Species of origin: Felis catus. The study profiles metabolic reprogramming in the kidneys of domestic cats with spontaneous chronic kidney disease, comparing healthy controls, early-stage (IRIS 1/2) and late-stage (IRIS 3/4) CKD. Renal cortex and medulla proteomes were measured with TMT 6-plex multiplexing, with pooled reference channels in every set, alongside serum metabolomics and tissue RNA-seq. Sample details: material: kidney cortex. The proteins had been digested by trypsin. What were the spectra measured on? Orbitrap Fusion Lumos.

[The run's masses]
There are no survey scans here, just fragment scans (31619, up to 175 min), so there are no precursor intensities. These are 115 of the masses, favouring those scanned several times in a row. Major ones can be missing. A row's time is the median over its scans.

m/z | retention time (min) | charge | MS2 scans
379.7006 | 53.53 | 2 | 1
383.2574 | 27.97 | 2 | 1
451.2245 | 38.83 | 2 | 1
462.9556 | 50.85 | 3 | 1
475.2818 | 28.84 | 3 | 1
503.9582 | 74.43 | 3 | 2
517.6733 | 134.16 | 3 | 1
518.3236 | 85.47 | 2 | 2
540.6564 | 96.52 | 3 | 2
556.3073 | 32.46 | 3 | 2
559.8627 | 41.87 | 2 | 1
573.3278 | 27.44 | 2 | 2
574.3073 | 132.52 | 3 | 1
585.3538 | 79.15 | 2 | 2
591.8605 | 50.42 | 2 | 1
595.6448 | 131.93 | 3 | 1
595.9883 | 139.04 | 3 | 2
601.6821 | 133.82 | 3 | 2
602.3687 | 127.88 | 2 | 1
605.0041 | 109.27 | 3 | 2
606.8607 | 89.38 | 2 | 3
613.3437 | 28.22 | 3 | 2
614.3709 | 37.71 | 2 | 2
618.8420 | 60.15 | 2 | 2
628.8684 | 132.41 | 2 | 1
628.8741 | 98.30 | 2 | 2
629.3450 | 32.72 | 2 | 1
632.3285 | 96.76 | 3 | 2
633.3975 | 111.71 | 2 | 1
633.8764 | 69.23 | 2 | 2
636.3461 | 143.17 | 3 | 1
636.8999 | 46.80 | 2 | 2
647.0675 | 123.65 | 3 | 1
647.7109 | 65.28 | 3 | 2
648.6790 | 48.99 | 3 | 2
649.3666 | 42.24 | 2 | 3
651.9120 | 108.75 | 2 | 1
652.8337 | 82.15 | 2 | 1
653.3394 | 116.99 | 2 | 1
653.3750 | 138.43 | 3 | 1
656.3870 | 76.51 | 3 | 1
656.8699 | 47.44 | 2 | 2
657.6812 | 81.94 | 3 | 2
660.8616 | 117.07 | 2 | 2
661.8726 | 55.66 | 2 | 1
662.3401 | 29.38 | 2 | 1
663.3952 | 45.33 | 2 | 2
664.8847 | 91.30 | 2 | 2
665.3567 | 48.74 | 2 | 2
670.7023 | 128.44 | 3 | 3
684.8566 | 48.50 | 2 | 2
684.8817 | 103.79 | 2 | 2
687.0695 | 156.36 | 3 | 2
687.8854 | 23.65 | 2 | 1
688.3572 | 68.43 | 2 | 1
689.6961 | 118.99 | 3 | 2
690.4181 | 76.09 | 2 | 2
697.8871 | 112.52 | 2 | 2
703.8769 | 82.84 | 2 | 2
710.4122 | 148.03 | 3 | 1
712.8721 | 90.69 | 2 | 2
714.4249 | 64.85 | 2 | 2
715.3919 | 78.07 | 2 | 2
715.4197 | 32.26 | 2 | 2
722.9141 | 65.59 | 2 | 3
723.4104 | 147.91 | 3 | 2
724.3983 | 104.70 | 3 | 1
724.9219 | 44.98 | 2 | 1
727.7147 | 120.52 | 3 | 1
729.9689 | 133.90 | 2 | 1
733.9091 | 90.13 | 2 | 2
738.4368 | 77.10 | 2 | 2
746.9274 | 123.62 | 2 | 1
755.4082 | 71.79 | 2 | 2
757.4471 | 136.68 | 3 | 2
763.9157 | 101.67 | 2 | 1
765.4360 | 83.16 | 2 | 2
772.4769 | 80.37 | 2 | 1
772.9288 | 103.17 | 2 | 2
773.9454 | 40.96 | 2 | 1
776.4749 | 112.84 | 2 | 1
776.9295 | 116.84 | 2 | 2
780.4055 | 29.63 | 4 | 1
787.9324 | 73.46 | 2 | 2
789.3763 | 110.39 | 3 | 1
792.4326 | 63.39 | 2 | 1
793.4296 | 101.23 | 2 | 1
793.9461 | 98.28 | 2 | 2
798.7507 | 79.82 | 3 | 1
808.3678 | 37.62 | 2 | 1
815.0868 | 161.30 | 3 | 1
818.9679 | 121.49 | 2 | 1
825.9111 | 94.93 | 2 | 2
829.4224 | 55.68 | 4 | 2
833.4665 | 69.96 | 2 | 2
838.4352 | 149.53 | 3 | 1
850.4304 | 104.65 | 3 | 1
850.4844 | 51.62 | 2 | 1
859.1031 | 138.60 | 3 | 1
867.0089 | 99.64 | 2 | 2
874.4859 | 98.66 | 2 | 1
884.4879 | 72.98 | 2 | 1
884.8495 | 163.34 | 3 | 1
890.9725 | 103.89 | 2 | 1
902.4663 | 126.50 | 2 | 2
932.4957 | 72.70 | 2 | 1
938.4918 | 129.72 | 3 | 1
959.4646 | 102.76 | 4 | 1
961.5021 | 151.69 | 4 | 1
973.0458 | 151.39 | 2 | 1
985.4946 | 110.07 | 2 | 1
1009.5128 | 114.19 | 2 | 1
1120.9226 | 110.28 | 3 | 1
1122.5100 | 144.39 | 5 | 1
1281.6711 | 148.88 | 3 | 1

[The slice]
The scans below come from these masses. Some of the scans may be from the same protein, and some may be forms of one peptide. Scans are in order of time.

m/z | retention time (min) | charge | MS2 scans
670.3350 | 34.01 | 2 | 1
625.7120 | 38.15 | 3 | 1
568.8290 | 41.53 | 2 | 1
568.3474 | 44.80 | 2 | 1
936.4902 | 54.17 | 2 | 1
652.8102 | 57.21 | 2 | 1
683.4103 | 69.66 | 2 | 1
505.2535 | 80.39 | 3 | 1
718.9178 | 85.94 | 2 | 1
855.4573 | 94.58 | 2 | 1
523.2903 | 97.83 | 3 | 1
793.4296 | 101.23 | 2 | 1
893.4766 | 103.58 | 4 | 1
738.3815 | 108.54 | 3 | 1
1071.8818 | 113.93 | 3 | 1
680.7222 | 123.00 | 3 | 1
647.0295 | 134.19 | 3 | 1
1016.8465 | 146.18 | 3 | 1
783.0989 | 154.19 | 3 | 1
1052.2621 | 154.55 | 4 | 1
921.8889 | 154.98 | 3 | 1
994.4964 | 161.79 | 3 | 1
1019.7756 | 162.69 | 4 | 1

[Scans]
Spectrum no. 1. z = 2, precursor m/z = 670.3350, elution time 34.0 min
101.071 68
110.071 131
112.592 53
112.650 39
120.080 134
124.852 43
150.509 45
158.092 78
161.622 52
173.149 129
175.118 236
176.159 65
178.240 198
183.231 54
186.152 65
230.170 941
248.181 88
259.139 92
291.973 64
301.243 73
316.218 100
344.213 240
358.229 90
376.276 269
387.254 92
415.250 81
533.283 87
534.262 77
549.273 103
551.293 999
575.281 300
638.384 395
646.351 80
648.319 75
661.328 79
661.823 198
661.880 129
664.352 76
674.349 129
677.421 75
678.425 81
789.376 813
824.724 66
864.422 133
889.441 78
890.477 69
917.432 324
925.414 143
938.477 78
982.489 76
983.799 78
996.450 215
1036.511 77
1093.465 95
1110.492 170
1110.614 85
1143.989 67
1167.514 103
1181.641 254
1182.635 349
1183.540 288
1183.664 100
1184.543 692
Fragment matches: y1 +R at 175.118; y4 +QFT at 551.293; y7 +C(cam)VD at 925.414; y8 +A at 996.450; b1 +(tmt)-N at 344.213; b2 +A at 415.250; b3 +C(cam) at 575.281; b4 +V at 674.349; b5 +D at 789.376; b6 +Q at 917.432; y1-NH3 at 158.092; y2-NH3 at 259.139; y4-H2O at 533.283; y4-NH3 at 534.262; a1 at 316.218; a2 at 387.254; a4 at 646.351; a6 at 889.441; parent-H2O^2 at 661.328; parent-NH3^2 at 661.823; imm Q at 101.071; imm F at 120.080; intact tag at 230.170
Suggested sequence: (tmt)-NAC(cam)VDQFTR
Estimated confidence: 0.99
Source protein: Xanthine dehydrogenase/oxidase (XDH, Q9MYW6)

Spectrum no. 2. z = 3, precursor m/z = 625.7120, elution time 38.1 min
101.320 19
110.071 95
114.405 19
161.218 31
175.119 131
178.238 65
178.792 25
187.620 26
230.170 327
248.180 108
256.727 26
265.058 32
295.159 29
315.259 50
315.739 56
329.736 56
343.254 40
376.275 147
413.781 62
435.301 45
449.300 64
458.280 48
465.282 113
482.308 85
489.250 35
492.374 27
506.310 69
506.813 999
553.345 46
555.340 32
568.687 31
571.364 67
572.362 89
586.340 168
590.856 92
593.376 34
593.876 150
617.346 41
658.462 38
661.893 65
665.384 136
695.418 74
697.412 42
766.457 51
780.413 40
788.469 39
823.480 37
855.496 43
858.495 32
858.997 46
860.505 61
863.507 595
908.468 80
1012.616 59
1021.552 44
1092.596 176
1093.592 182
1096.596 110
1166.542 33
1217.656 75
Fragment matches: y1 +R at 175.119; y4 +PPL at 482.308; y5 +A at 553.345; y7 +AA at 695.418; y8 +A at 766.457; y9 +P at 863.507; y13 at 1217.656; b2 +(tmt)-AK(tmt) at 658.462; b2^2 at 329.736; b4^2 +PA at 413.781; b5^2 +A at 449.300; b6 +D at 1012.616; b6^2 at 506.813; b7^2 +P at 555.340; b8^2 +A at 590.856; b10^2 +AA at 661.893; b11^2 +A at 697.412; y4-NH3 at 465.282; intact tag at 230.170
Suggested sequence: (tmt)-AK(tmt)PAADPAAAAPPLR
Estimated confidence: 0.99
Source protein: hypoxia-inducible factor-proline dioxygenase (EGLN1, A0ABI7XJX6)

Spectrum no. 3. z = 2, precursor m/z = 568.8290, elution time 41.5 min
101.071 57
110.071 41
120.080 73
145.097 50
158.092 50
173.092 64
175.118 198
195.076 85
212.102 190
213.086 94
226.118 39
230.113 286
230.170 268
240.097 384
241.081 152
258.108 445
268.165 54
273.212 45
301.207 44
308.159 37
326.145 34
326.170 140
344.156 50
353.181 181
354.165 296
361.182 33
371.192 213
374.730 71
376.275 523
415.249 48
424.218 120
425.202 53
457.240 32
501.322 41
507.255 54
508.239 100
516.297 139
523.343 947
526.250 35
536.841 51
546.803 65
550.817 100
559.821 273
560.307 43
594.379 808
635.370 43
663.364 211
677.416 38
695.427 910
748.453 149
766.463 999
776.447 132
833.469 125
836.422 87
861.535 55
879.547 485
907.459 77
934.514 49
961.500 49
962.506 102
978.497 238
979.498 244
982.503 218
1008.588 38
Fragment matches: y1 +K(tmt) at 376.275; y2 +F at 523.343; y3 +A at 594.379; y4 +T at 695.427; y5 +A at 766.463; y6 +I at 879.547; y7 +E at 1008.588; b2 +QE at 258.108; b3 +I at 371.192; y4-H2O at 677.416; y5-H2O at 748.453; y5-H2O^2 at 374.730; y6-H2O at 861.535; b2-H2O at 240.097; b2-NH3 at 241.081; b3-H2O at 353.181; b3-NH3 at 354.165; b4-H2O at 424.218; b4-NH3 at 425.202; b5-NH3 at 526.250; a1 at 101.071; a2 at 230.113; parent-H2O^2 at 559.821; int(AT-CO) at 145.097; int(AT) at 173.092; imm F at 120.080; intact tag at 230.170
Suggested sequence: QEIATAFK(tmt)
Estimated confidence: 0.99
Source protein: Annexin (ANXA5, A0ABI7XV86)

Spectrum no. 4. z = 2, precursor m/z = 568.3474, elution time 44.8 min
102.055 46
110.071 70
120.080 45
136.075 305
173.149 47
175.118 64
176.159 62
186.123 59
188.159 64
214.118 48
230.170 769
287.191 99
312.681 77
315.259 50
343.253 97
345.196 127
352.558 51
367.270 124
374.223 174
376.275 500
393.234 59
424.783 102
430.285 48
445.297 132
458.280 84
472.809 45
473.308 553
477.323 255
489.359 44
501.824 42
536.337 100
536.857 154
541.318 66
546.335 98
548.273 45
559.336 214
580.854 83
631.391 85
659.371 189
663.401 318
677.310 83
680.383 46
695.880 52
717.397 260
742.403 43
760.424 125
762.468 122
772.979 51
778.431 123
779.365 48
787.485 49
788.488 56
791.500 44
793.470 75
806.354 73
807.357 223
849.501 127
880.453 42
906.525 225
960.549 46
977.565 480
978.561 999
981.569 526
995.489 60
Fragment matches: nothing assigned
Suggested sequence: unassigned

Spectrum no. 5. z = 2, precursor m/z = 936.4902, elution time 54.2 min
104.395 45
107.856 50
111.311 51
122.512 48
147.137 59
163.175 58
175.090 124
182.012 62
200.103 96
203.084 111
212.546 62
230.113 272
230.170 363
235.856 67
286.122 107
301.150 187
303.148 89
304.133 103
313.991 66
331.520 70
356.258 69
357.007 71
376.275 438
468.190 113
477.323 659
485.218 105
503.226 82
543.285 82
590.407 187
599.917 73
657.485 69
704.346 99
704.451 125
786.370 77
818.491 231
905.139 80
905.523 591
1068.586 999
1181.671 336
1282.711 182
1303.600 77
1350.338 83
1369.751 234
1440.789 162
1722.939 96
Fragment matches: y1 +K(tmt) at 376.275; y2 +T at 477.323; y3 +I at 590.407; y4 +N at 704.451; y5 +N at 818.491; y6 +S at 905.523; y7 +Y at 1068.586; y8 +L at 1181.671; y9 +T at 1282.711; y10 +S at 1369.751; y11 +A at 1440.789; b2 +MA at 203.084; b3 +T at 304.133; b5 +QA at 503.226; b3-H2O at 286.122; b5-H2O at 485.218; a2 at 175.090; int(QA) at 200.103; int(TQ) at 230.113; int(ATQ) at 301.150; intact tag at 230.170
Suggested sequence: MATQASTLYSNNITK(tmt)
Estimated confidence: 0.99
Source protein: proton-translocating NAD(P)(+) transhydrogenase (NNT, A0ABI7ZK95)

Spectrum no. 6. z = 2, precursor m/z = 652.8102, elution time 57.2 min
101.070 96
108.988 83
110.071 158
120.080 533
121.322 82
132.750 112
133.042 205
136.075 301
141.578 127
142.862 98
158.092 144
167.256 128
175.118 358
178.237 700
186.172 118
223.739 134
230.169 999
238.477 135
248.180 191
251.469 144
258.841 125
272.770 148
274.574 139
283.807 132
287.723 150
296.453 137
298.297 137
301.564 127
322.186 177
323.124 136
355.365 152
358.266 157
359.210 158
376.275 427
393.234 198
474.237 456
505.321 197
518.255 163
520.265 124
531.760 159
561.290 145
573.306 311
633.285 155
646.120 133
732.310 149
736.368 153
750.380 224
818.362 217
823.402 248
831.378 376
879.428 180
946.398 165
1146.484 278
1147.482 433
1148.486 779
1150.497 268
Fragment matches: y1 +R at 175.118; y2 +F at 322.186; y5 +YSC(cam) at 732.310; y6 +V at 831.378; y7 +D at 946.398; b1 +(tmt)-E at 359.210; b2 +D at 474.237; b3 +V at 573.306; b4 +Y at 736.368; b5 +S at 823.402; y1-NH3 at 158.092; imm F at 120.080; imm C(cam) at 133.042; imm Y at 136.075; intact tag at 230.169
Suggested sequence: (tmt)-EDVYSC(cam)FR
Estimated confidence: 0.99
Source protein: Dihydroxyacetone phosphate acyltransferase (GNPAT, A0ABI7XL19)
Likely interfering peptide: (tmt)-GC(cam)ADGQFNEQNFVSR, 3+, precursor 653.30. Ions: b3 at 518.255; b4 at 633.285; b6 at 818.362; y7 at 879.428

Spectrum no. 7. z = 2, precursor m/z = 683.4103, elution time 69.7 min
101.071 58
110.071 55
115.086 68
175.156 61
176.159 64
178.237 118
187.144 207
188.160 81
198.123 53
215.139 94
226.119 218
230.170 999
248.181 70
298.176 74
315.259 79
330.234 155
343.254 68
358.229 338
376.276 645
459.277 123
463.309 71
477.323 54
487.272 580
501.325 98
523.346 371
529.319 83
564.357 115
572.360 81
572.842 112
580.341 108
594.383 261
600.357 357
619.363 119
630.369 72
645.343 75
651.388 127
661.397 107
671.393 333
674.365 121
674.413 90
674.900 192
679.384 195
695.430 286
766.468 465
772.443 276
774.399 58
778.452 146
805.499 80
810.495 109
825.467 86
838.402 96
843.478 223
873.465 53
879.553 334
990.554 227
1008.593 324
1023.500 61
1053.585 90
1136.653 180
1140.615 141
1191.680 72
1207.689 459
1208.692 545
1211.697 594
Compared with scan 3, this peptide measures about 229.16 Da heavier. The peaks in common include scan 3's y1, y2, y3, y4, y5, y6 and y7. Moved by the same mass: scan 3's b2 to 487.272, b3 to 600.357.
Fragment matches: y1 +K(tmt) at 376.276; y2 +F at 523.346; y3 +A at 594.383; y4 +T at 695.430; y5 +A at 766.468; y6 +I at 879.553; y7 +E at 1008.593; b1 +(tmt)-Q at 358.229; b2 +E at 487.272; b3 +I at 600.357; b4 +A at 671.393; b5 +T at 772.443; b6 +A at 843.478; b7 +F at 990.554; b6-H2O at 825.467; a1 at 330.234; a2 at 459.277; a3 at 572.360; parent-H2O^2 at 674.413; parent-NH3^2 at 674.900; imm Q at 101.071; intact tag at 230.170
Suggested sequence: (tmt)-QEIATAFK(tmt)
Estimated confidence: 0.99
Source protein: Annexin (ANXA5, A0ABI7XV86)

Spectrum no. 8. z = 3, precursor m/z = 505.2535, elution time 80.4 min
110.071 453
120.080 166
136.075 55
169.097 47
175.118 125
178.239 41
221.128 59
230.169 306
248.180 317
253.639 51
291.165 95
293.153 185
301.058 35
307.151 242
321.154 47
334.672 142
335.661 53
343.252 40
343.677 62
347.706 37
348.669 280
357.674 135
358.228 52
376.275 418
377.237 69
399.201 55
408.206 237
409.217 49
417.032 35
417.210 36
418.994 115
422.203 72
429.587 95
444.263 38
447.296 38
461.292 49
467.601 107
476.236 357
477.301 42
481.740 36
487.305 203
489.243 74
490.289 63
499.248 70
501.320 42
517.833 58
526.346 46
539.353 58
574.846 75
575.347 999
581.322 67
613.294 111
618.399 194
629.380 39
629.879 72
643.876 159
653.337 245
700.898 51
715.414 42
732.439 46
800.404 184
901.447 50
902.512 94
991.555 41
Fragment matches: y1 +R at 175.118; y3 +AY at 409.217; y4^2 +P at 253.639; y5 +F at 653.337; y6 +F at 800.404; y7 +T at 901.447; b2 +(tmt)-MD at 476.236; b3 +H at 613.294; b3^2 at 307.151; b4^2 +T at 357.674; y2-NH3 at 321.154; y4-NH3 at 489.243; b4-H2O^2 at 348.669; b5-H2O^2 at 422.203; parent-H2O^3 at 499.248; imm H at 110.071; imm F at 120.080; imm Y at 136.075; intact tag at 230.169
Suggested sequence: (tmt)-MDHTFFPAYR
Estimated confidence: 0.99
Source protein: Xanthine dehydrogenase/oxidase (XDH, Q9MYW6)

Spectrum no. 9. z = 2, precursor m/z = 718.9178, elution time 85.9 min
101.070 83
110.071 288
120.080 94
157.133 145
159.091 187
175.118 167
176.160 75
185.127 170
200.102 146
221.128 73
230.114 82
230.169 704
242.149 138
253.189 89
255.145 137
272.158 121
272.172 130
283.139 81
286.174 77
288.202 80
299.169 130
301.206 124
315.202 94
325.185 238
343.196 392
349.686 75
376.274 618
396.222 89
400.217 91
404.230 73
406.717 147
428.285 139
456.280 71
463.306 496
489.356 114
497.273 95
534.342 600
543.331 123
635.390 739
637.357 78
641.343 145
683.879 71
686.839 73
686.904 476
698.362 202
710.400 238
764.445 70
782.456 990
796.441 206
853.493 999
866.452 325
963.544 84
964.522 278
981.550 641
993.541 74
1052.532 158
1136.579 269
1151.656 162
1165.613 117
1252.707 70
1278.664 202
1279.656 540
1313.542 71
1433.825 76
Fragment matches: nothing assigned
Suggested sequence: no confident match

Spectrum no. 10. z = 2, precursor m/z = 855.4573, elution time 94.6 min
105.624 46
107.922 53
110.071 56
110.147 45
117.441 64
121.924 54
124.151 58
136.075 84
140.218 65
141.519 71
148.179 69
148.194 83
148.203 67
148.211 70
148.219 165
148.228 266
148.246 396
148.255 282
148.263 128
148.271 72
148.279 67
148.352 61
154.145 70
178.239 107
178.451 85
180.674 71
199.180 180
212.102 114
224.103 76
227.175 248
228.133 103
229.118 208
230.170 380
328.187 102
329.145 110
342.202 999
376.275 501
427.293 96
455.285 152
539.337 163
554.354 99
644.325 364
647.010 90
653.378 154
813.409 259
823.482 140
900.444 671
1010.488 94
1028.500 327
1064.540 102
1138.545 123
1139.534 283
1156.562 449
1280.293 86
Fragment matches: y1 +K(tmt) at 376.275; y2 +Y at 539.337; y3 +N at 653.378; y4 +C(cam) at 813.409; y5 +S at 900.444; y6 +Q at 1028.500; y7 +Q at 1156.562; b2 +LL at 227.175; b3 +D at 342.202; b4 +L at 455.285; b5 +V at 554.354; y6-H2O at 1010.488; y7-H2O at 1138.545; y7-NH3 at 1139.534; a2 at 199.180; a4 at 427.293; int(VQ) at 228.133; int(LD) at 229.118; int(DLV) at 328.187; imm Y at 136.075; intact tag at 230.170
Suggested sequence: LLDLVQQSC(cam)NYK(tmt)
Estimated confidence: 0.99
Source protein: NHP2-like protein 1 (SNU13, A0ABI7ZC32)

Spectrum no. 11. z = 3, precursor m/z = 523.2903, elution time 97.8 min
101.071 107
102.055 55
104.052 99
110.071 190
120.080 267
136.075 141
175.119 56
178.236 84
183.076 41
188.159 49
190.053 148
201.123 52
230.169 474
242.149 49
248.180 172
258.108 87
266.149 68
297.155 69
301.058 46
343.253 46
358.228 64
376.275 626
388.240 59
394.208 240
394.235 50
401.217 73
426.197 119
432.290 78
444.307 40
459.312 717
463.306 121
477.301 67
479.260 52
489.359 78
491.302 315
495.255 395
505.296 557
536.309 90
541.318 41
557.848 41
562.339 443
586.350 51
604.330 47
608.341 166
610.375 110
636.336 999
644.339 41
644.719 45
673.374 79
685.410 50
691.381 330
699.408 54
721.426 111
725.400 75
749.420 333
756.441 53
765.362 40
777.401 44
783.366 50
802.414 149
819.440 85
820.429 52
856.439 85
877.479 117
Fragment matches: y1 +K(tmt) at 376.275; y2 +D at 491.302; y3 +A at 562.339; y4 +E at 691.381; y5 +Q at 819.440; b2 +(tmt)-AG at 358.228; b3 +F at 505.296; b4 +M at 636.336; b5 +L at 749.420; b6 +Q at 877.479; y4-H2O at 673.374; y5-NH3 at 802.414; y5-H2O^2 at 401.217; a3 at 477.301; a4 at 608.341; a5 at 721.426; int(LQ) at 242.149; int(QE) at 258.108; imm Q at 101.071; imm E at 102.055; imm M at 104.052; imm F at 120.080; intact tag at 230.169
Suggested sequence: (tmt)-AGFMLQEADK(tmt)
Estimated confidence: 0.99
Source protein: Plastin 1 (PLS1, A0ABI7YV17)

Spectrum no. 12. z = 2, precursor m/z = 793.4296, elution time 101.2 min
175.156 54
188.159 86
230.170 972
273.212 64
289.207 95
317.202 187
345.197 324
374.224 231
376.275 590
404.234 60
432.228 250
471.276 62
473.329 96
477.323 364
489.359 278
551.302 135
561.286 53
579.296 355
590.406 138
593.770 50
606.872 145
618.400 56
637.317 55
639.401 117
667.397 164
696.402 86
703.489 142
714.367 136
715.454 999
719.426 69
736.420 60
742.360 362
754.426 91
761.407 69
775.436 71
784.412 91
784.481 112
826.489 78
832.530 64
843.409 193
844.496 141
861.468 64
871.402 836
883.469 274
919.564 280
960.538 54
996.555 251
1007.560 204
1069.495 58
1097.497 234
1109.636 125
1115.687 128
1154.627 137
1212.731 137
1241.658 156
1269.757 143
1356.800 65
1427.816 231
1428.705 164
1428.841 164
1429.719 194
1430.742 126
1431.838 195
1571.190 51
Fragment matches: y1 +K(tmt) at 376.275; y2 +L at 489.359; y3 +E at 618.400; y4 +P at 715.454; y5 +E at 844.496; y6 +Y at 1007.560; y7 +F at 1154.627; y8 +S at 1241.658; b1 +(tmt)-D at 345.197; b2 +S at 432.228; b3 +F at 579.296; b4 +Y at 742.360; b5 +E at 871.402; b7 +PE at 1097.497; y5-H2O at 826.489; b3-H2O at 561.286; a1 at 317.202; a2 at 404.234; a3 at 551.302; a4 at 714.367; a5 at 843.409; a7 at 1069.495; intact tag at 230.170
Suggested sequence: (tmt)-DSFYEPELK(tmt)
Estimated confidence: 0.99
Source protein: Xanthine dehydrogenase/oxidase (XDH, Q9MYW6)

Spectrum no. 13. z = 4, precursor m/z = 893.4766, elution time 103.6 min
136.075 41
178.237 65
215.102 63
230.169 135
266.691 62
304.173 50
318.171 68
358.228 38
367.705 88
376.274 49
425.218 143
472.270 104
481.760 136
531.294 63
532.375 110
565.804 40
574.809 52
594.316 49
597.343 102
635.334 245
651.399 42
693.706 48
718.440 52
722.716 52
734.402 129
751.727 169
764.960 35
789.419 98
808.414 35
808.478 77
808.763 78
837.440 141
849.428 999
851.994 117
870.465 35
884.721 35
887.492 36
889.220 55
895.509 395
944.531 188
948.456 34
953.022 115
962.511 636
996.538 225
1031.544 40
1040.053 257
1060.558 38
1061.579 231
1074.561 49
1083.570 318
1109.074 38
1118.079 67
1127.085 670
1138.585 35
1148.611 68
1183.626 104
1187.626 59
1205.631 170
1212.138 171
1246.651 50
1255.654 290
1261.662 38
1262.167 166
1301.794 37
Fragment matches: y1 +K(tmt) at 376.274; y2 +R at 532.375; y2^2 at 266.691; y4 +AD at 718.440; y6 +PE at 944.531; y7 +K(tmt) at 1301.794; y7^2 at 651.399; y9^2 +QV at 764.960; y10^2 +S at 808.478; y11^2 +S at 851.994; y12^2 +S at 895.509; y12^3 at 597.343; y13^2 +D at 953.022; y14^2 +S at 996.538; y15^2 +S at 1040.053; y15^3 at 693.706; y16^2 +S at 1083.570; y16^3 at 722.716; y17^2 +S at 1127.085; y17^3 at 751.727; y18^2 +L at 1183.626; y18^3 at 789.419; y19^2 +G at 1212.138; y20^2 +S at 1255.654; y20^3 at 837.440; y21^3 +V at 870.465; b1 +(tmt)-Q at 358.228; b2 +N at 472.270; b3 +Y at 635.334; b4 +V at 734.402; b5 +D at 849.428; b6 +L at 962.511; b7 +V at 1061.579; b8 +S at 1148.611; b9 +G at 1205.631; y15-NH3^2 at 1031.544; y16-H2O^2 at 1074.561; y17-H2O^2 at 1118.079; y20-H2O^2 at 1246.651; b9-H2O at 1187.626; parent-NH3^4 at 889.220; int(VD) at 215.102; imm Y at 136.075; intact tag at 230.169
Suggested sequence: (tmt)-QNYVDLVSGLSSSSDSSSQVK(tmt)PEADRK(tmt)
Estimated confidence: 0.99
Source protein: Enoyl-CoA delta isomerase 2 (ECI2, A0ABI8A1W1)

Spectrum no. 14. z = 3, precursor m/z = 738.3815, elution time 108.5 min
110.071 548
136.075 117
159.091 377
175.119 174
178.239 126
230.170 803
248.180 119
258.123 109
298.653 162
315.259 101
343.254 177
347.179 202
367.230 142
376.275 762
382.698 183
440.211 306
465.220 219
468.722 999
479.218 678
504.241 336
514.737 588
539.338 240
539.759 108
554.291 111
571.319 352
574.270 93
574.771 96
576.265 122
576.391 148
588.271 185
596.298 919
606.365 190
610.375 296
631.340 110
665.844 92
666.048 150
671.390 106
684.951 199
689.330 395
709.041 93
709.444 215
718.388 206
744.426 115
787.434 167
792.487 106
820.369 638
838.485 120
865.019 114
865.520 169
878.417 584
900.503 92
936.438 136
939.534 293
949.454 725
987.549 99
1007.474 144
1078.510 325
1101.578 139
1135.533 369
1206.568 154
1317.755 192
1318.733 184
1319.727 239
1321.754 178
Fragment matches: y1 +K(tmt) at 376.275; y2 +Y at 539.338; y3 +A at 610.375; y4 +V at 709.444; y5 +E at 838.485; y6 +T at 939.534; b4 at 689.330; b5 +M at 820.369; b6^2 +H at 479.218; b7^2 +A at 514.737; b8^2 +F at 588.271; imm H at 110.071; imm Y at 136.075; intact tag at 230.170
Suggested sequence: (tmt)-QSEDMHAFVTEVAYK(tmt)
Estimated confidence: 0.99
Source protein: Dihydroxyacetone phosphate acyltransferase (GNPAT, A0ABI7XL19)

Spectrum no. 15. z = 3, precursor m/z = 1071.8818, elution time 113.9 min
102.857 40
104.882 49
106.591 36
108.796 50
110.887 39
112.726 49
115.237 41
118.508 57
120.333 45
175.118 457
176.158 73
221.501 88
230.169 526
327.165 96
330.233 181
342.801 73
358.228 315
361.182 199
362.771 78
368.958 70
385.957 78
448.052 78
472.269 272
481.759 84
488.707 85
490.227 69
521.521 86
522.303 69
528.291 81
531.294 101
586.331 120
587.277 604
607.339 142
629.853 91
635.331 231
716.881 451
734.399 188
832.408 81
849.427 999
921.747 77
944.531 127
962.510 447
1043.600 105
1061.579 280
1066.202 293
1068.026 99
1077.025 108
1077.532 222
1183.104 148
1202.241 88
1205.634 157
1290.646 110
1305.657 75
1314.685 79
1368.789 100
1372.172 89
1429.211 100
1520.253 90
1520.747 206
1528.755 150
Relative to scan 13, this peptide measures about 357.25 Da lighter. Shared peaks include that scan's b1, b2, b3, b4, b5, b6, b7 and b9. Moved by the same mass, divided by the ion's charge: that scan's y2 to 175.118 (y1 here), y4 to 361.182 (y3 here), y6 to 587.277 (y5 here), y7 to 944.531 (y6 here), y9^2 to 586.331 (y8^2 here).
Fragment matches: y1 +R at 175.118; y3 +AD at 361.182; y4 +E at 490.227; y5 +P at 587.277; y6 +K(tmt) at 944.531; y7 +V at 1043.600; y7^2 at 522.303; y8^2 +Q at 586.331; y9^2 +S at 629.853; y11^2 +SS at 716.881; y19^2 at 1077.025; y21^2 +LV at 1183.104; b1 +(tmt)-Q at 358.228; b2 +N at 472.269; b3 +Y at 635.331; b4 +V at 734.399; b5 +D at 849.427; b6 +L at 962.510; b7 +V at 1061.579; b9 +SG at 1205.634; b25^2 at 1520.253; y19-H2O^2 at 1068.026; b5-NH3 at 832.408; b21-NH3^2 at 1305.657; a1 at 330.233; a3 at 607.339; parent-NH3^3 at 1066.202; intact tag at 230.169; y19^2+i at 1077.532; b25^2+i at 1520.747
Suggested sequence: (tmt)-QNYVDLVSGLSSSSDSSSQVK(tmt)PEADR
Estimated confidence: 0.99
Source protein: Enoyl-CoA delta isomerase 2 (ECI2, A0ABI8A1W1)

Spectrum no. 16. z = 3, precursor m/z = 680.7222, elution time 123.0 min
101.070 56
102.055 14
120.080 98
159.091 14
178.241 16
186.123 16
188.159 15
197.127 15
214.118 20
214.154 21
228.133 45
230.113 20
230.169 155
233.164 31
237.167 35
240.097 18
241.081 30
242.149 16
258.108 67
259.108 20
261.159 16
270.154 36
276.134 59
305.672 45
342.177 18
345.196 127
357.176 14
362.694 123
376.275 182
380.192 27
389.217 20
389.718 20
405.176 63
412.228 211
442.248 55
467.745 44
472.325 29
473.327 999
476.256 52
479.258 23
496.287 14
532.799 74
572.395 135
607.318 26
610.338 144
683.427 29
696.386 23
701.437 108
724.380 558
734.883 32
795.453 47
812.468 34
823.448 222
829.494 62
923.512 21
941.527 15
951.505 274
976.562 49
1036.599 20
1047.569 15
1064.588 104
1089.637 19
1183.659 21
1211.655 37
Fragment matches: y1 +K(tmt) at 376.275; y2 +P at 473.327; y2^2 at 237.167; y3 +V at 572.395; y4 +E at 701.437; y5 +Q at 829.494; y6 +F at 976.562; y7 +L at 1089.637; b1 +(tmt)-D at 345.196; b2 +P at 442.248; b4 +PA at 610.338; b5 +N at 724.380; b6 +V at 823.448; b7 +Q at 951.505; b8 +L at 1064.588; b9 +F at 1211.655; y4-H2O at 683.427; y5-NH3 at 812.468; b8-NH3 at 1047.569; a5 at 696.386; a6 at 795.453; a7 at 923.512; a8 at 1036.599; a9 at 1183.659; int(NV-CO) at 186.123; int(VP) at 197.127; int(NV) at 214.118; int(QL-CO) at 214.154; int(VQ) at 228.133; int(QE-CO) at 230.113; int(LF-CO) at 233.164; int(QE-H2O) at 240.097; int(QL) at 242.149; int(QE) at 258.108; int(LF) at 261.159; int(FQ) at 276.134; int(NVQ) at 342.177; int(QEV) at 357.176; int(PPAN) at 380.192; int(QLF) at 389.217; int(FQE) at 405.176; int(PPANV) at 479.258; int(PPANVQ) at 607.318; imm Q at 101.070; imm E at 102.055; imm F at 120.080; intact tag at 230.169
Suggested sequence: (tmt)-DPPANVQLFQEVPK(tmt)
Estimated confidence: 0.99
Source protein: Xanthine dehydrogenase/oxidase (XDH, Q9MYW6)

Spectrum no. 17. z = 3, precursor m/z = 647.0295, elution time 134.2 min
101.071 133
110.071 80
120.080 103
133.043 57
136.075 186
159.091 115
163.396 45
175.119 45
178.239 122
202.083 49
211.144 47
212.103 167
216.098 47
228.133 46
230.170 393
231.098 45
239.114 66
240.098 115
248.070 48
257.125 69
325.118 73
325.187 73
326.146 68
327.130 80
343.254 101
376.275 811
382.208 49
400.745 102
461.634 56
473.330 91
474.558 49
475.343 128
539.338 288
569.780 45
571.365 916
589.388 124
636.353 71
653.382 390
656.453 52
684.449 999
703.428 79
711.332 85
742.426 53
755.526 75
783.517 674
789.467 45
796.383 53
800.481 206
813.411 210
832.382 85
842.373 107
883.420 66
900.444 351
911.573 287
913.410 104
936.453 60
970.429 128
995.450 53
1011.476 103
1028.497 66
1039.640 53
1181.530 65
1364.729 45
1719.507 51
Compared with scan 10, this peptide measures about 229.17 Da heavier. Recurring here: scan 10's y1, y2, y3, y4, y5 and y6. Shifted by that mass: scan 10's b3 to 571.365, b4 to 684.449, b5 to 783.517.
Fragment matches: y1 +K(tmt) at 376.275; y2 +Y at 539.338; y3 +N at 653.382; y4 +C(cam) at 813.411; y5 +S at 900.444; y6 +Q at 1028.497; b1 +(tmt)-L at 343.254; b3 +LD at 571.365; b4 +L at 684.449; b5 +V at 783.517; b6 +Q at 911.573; b7 +Q at 1039.640; y3-NH3 at 636.353; y4-NH3 at 796.383; y5-NH3 at 883.420; y6-NH3 at 1011.476; y7-H2O^2 at 569.780; a4 at 656.453; a5 at 755.526; int(QS) at 216.098; int(VQ) at 228.133; int(SC(cam)) at 248.070; int(QQ) at 257.125; imm Q at 101.071; imm C(cam) at 133.043; imm Y at 136.075; intact tag at 230.170
Suggested sequence: (tmt)-LLDLVQQSC(cam)NYK(tmt)
Estimated confidence: 0.99
Source protein: NHP2-like protein 1 (SNU13, A0ABI7ZC32)

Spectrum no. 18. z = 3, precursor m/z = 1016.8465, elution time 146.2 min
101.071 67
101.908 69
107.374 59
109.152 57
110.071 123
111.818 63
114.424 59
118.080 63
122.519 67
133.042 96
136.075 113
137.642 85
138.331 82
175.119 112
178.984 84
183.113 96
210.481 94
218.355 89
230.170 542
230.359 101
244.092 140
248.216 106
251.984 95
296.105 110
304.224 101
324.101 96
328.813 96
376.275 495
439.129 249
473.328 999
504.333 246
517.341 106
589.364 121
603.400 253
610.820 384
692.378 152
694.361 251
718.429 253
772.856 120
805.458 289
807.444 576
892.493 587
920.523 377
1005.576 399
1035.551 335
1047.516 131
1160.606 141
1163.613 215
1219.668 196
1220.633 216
Fragment matches: y1 +K(tmt) at 376.275; y2 +Q at 504.333; y3 +V at 603.400; y4 +D at 718.429; y5 +S at 805.458; y6 +S at 892.493; y7 +L at 1005.576; y9 +DV at 1219.668; b4 at 694.361; b5 +L at 807.444; b6 +L at 920.523; b7 +D at 1035.551; b8 +Q at 1163.613; b9 +G at 1220.633; int(DQ) at 244.092; int(C(cam)Y-CO) at 296.105; int(C(cam)Y) at 324.101; int(C(cam)YD) at 439.129; imm Q at 101.071; imm C(cam) at 133.042; imm Y at 136.075; intact tag at 230.170
Suggested sequence: (tmt)-FTSELLDQGASQC(cam)YDVLSSDVQK(tmt)
Estimated confidence: 0.99
Source protein: Dihydroxyacetone phosphate acyltransferase (GNPAT, A0ABI7XL19)

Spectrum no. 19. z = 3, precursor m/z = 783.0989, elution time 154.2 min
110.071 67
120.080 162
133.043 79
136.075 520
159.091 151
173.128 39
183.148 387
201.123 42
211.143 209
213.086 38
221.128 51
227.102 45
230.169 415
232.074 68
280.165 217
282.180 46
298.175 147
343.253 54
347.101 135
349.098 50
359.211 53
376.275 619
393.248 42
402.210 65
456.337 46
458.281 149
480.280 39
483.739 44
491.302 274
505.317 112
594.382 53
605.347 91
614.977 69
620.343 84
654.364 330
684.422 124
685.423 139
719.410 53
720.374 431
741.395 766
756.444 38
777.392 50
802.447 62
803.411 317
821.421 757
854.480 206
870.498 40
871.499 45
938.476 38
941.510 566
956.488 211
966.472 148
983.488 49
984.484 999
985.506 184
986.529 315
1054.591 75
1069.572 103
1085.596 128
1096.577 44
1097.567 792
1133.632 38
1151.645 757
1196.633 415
Fragment matches: y1 +K(tmt) at 376.275; y2 +D at 491.302; y3 +Y at 654.364; y4 +S at 741.395; y5 +I at 854.480; y6 +S at 941.510; y7 +I at 1054.591; y8 +P at 1151.645; b1 +(tmt)-E at 359.211; b2 +V at 458.281; b3 +F at 605.347; b4 +D at 720.374; b5 +T at 821.421; b6 +Y at 984.484; b7 +L at 1097.567; b8 +V at 1196.633; y8-H2O at 1133.632; y15-NH3^2 at 986.529; b5-H2O at 803.411; b6-H2O at 966.472; a6 at 956.488; a7 at 1069.572; int(IS-CO) at 173.128; int(PI-CO) at 183.148; int(IS) at 201.123; int(PI) at 211.143; int(PIS-H2O) at 280.165; int(PIS) at 298.175; imm F at 120.080; imm Y at 136.075; intact tag at 230.169
Suggested sequence: (tmt)-EVFDTYLVPISISYDK(tmt)
Estimated confidence: 0.99
Source protein: Dihydroxyacetone phosphate acyltransferase (GNPAT, A0ABI7XL19)

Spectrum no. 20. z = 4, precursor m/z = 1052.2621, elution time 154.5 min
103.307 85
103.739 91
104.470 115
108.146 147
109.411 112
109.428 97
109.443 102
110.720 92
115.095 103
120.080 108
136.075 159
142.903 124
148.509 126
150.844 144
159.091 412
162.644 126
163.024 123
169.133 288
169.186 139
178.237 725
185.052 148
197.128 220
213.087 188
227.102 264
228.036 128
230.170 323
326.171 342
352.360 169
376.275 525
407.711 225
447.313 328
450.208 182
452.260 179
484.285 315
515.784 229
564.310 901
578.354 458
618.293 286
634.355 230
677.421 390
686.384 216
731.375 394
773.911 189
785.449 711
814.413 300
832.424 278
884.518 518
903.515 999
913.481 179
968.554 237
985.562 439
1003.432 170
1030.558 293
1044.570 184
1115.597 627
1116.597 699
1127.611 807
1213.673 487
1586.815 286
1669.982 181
Fragment matches: y1 +K(tmt) at 376.275; y3 +EE at 634.355; y7 at 1030.558; y7^2 at 515.784; y8 +P at 1127.611; y8^2 at 564.310; b4 at 618.293; b5 +I at 731.375; b6 +T at 832.424; b8 +VL at 1044.570; y12-NH3 at 1586.815; b6-H2O at 814.413; b7-H2O at 913.481; int(DIP) at 326.171; imm F at 120.080; imm Y at 136.075; intact tag at 230.170
Suggested sequence: (tmt)-DDSAITVLTGNGDYYSSGNDLTNFTDIPPEGIEEK(tmt)
Estimated confidence: 0.60
Other contenders: none of these (0.40)
Source protein: Enoyl-CoA delta isomerase 2 (ECI2, A0ABI8A1W1), if the peptide is right

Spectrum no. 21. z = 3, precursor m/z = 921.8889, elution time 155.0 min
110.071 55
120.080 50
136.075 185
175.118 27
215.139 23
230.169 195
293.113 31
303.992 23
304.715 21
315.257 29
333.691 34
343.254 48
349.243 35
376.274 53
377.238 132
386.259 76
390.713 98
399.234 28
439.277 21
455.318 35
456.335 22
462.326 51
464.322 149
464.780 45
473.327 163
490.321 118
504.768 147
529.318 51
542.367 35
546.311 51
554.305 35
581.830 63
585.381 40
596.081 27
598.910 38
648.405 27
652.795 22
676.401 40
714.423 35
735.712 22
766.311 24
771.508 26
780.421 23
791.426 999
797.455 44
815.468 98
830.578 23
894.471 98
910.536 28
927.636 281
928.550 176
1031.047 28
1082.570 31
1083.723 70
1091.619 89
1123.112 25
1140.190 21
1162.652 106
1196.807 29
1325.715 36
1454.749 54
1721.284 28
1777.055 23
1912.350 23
Fragment matches: y1 +K(tmt) at 376.274; y2 +P at 473.327; y3 +K(tmt) at 830.578; y4 +P at 927.636; y4^2 at 464.322; y6 +GV at 1083.723; y6^2 at 542.367; y7 +L at 1196.807; y7^2 at 598.910; b1 +(tmt)-I at 343.254; b2 +L at 456.335; b3 +E at 585.381; b4 +E at 714.423; b5 +T at 815.468; b6 +L at 928.550; b7 +Y at 1091.619; b8 +A at 1162.652; b9 +Y at 1325.715; b10 +E at 1454.749; y2-H2O at 455.318; b5-H2O at 797.455; b6-H2O at 910.536; a1 at 315.257; imm Y at 136.075; intact tag at 230.169
Suggested sequence: (tmt)-ILEETLYAYELLGVPK(tmt)PK(tmt)
Estimated confidence: 0.99
Source protein: Dihydroxyacetone phosphate acyltransferase (GNPAT, A0ABI7XL19)

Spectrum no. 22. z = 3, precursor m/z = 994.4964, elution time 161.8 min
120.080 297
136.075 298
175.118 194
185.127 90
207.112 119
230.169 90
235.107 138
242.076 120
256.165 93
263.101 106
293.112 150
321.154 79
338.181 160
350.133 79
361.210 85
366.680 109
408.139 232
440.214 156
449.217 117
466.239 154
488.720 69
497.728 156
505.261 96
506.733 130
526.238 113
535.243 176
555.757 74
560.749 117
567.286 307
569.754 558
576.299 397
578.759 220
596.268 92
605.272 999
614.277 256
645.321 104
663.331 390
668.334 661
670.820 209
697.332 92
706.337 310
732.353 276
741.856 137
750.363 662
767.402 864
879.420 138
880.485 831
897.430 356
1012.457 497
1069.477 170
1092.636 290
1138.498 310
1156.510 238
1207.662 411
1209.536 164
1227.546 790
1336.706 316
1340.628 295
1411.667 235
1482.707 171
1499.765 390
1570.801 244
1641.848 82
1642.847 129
Fragment matches: y1 +R at 175.118; y2 +Y at 338.181; y3 +Q at 466.239; y4 +T at 567.286; y5 +T at 668.334; y6 +V at 767.402; y7 +I at 880.485; y9 +VL at 1092.636; y10 +D at 1207.662; y11 +E at 1336.706; y12 +Y at 1499.765; y13 +A at 1570.801; y14 +A at 1641.848; b1 +(tmt)-M at 361.210; b3 +GS at 505.261; b4 +A at 576.299; b5 +S at 663.331; b6 +S at 750.363; b7 +F at 897.430; b8 +D at 1012.457; b9 +G at 1069.477; b10 +S at 1156.510; b11 +A at 1227.546; b12 +L at 1340.628; b13 +A at 1411.667; b14 +A at 1482.707; y2-NH3 at 321.154; y3-NH3 at 449.217; b5-H2O at 645.321; b6-H2O at 732.353; b7-H2O at 879.420; b10-H2O at 1138.498; b11-H2O at 1209.536; int(AL) at 185.127; int(SF-CO) at 207.112; int(SF) at 235.107; int(ALA) at 256.165; int(FD) at 263.101; int(YE) at 293.112; int(SFD) at 350.133; int(YED) at 408.139; imm F at 120.080; imm Y at 136.075; intact tag at 230.169; y14+i at 1642.847
Suggested sequence: (tmt)-MGSASSFDGSALAAYEDVLIVTTQYR
Estimated confidence: 0.99
Source protein: Carboxylesterase 5A (CES5A, Q8I034)

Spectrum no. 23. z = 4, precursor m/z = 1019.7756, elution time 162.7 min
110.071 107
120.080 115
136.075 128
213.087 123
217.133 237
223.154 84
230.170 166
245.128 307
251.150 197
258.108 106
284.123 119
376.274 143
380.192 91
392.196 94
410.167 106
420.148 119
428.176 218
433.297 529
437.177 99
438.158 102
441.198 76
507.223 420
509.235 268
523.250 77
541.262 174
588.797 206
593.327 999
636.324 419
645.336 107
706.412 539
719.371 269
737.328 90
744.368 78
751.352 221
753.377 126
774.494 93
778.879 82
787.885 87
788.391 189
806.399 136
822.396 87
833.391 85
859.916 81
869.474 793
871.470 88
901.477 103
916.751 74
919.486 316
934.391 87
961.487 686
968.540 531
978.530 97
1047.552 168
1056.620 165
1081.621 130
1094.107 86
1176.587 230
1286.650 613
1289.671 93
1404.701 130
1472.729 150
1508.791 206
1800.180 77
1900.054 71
Fragment matches: y1 +K(tmt) at 376.274; y2 +G at 433.297; y3 +C(cam) at 593.327; y4 +L at 706.412; y5 +Y at 869.474; y6 +V at 968.540; y7 +I at 1081.621; y11 at 1508.791; b2 +HL at 251.150; b3 +E at 380.192; b4 +E at 509.235; b6 +PL at 719.371; b7 +S at 806.399; b8 +L at 919.486; b9 +Q at 1047.552; b10 +E at 1176.587; b10^2 at 588.797; b11 +L at 1289.671; b11^2 at 645.336; b12 +D at 1404.701; b13^2 +T at 753.377; b7-H2O at 788.391; b8-H2O at 901.477; b13-H2O^2 at 744.368; b14-H2O^2 at 787.885; b16-H2O^2 at 859.916; a2 at 223.154; int(DP) at 213.087; int(PF-CO) at 217.133; int(PF) at 245.128; int(QE) at 258.108; int(PFF) at 392.196; int(FFD) at 410.167; int(PDTN) at 428.176; int(PFFD) at 507.223; int(PDTNI) at 541.262; imm H at 110.071; imm F at 120.080; imm Y at 136.075; intact tag at 230.170
Suggested sequence: HLEEPLSLQELDTSSGVLLPFFDPDTNIVYLC(cam)GK(tmt)
Estimated confidence: 0.99
Source protein: Coronin (CORO1A, A0ABI7ZW80)

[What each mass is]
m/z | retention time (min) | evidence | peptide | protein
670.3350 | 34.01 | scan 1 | (tmt)-NAC(cam)VDQFTR | XDH
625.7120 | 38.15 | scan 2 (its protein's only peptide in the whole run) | (tmt)-AK(tmt)PAADPAAAAPPLR | EGLN1 (rests on one peptide)
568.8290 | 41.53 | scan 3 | QEIATAFK(tmt) | ANXA5
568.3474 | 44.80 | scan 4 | unknown | -
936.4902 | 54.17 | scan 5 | MATQASTLYSNNITK(tmt) | NNT
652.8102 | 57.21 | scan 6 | (tmt)-EDVYSC(cam)FR | GNPAT
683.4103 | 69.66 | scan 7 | (tmt)-QEIATAFK(tmt) | ANXA5
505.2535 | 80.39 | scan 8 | (tmt)-MDHTFFPAYR | XDH
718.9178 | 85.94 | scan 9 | unknown | -
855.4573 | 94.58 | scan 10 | LLDLVQQSC(cam)NYK(tmt) | SNU13
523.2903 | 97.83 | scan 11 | (tmt)-AGFMLQEADK(tmt) | PLS1
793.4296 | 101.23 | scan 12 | (tmt)-DSFYEPELK(tmt) | XDH
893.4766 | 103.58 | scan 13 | (tmt)-QNYVDLVSGLSSSSDSSSQVK(tmt)PEADRK(tmt) | ECI2
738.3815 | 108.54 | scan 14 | (tmt)-QSEDMHAFVTEVAYK(tmt) | GNPAT
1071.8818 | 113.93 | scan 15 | (tmt)-QNYVDLVSGLSSSSDSSSQVK(tmt)PEADR | ECI2
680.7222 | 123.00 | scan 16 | (tmt)-DPPANVQLFQEVPK(tmt) | XDH
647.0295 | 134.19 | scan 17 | (tmt)-LLDLVQQSC(cam)NYK(tmt) | SNU13
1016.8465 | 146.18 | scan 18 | (tmt)-FTSELLDQGASQC(cam)YDVLSSDVQK(tmt) | GNPAT
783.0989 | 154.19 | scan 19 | (tmt)-EVFDTYLVPISISYDK(tmt) | GNPAT
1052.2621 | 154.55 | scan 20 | (tmt)-DDSAITVLTGNGDYYSSGNDLTNFTDIPPEGIEEK(tmt) (uncertain) | ECI2, if the peptide is right
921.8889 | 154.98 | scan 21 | (tmt)-ILEETLYAYELLGVPK(tmt)PK(tmt) | GNPAT
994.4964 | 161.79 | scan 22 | (tmt)-MGSASSFDGSALAAYEDVLIVTTQYR | CES5A
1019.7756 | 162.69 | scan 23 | HLEEPLSLQELDTSSGVLLPFFDPDTNIVYLC(cam)GK(tmt) | CORO1A

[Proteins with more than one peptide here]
- Scans 1, 8, 12 and 16: 4 peptides of Xanthine dehydrogenase/oxidase (XDH, Q9MYW6). These scans cover residues 383-392, 551-564, 704-712 and 1306-1314 of its 1331 residues.
- Scans 6, 14, 18, 19 and 21: 5 peptides of Dihydroxyacetone phosphate acyltransferase (GNPAT, A0ABI7XL19). These scans cover residues 271-304, 358-372, 508-515 and 607-629 of its 680 residues.
- Scans 13 and 15: 2 peptides of Enoyl-CoA delta isomerase 2 (ECI2, A0ABI8A1W1). These scans cover residues 104-130 of its 389 residues. Scan 20 may belong here too.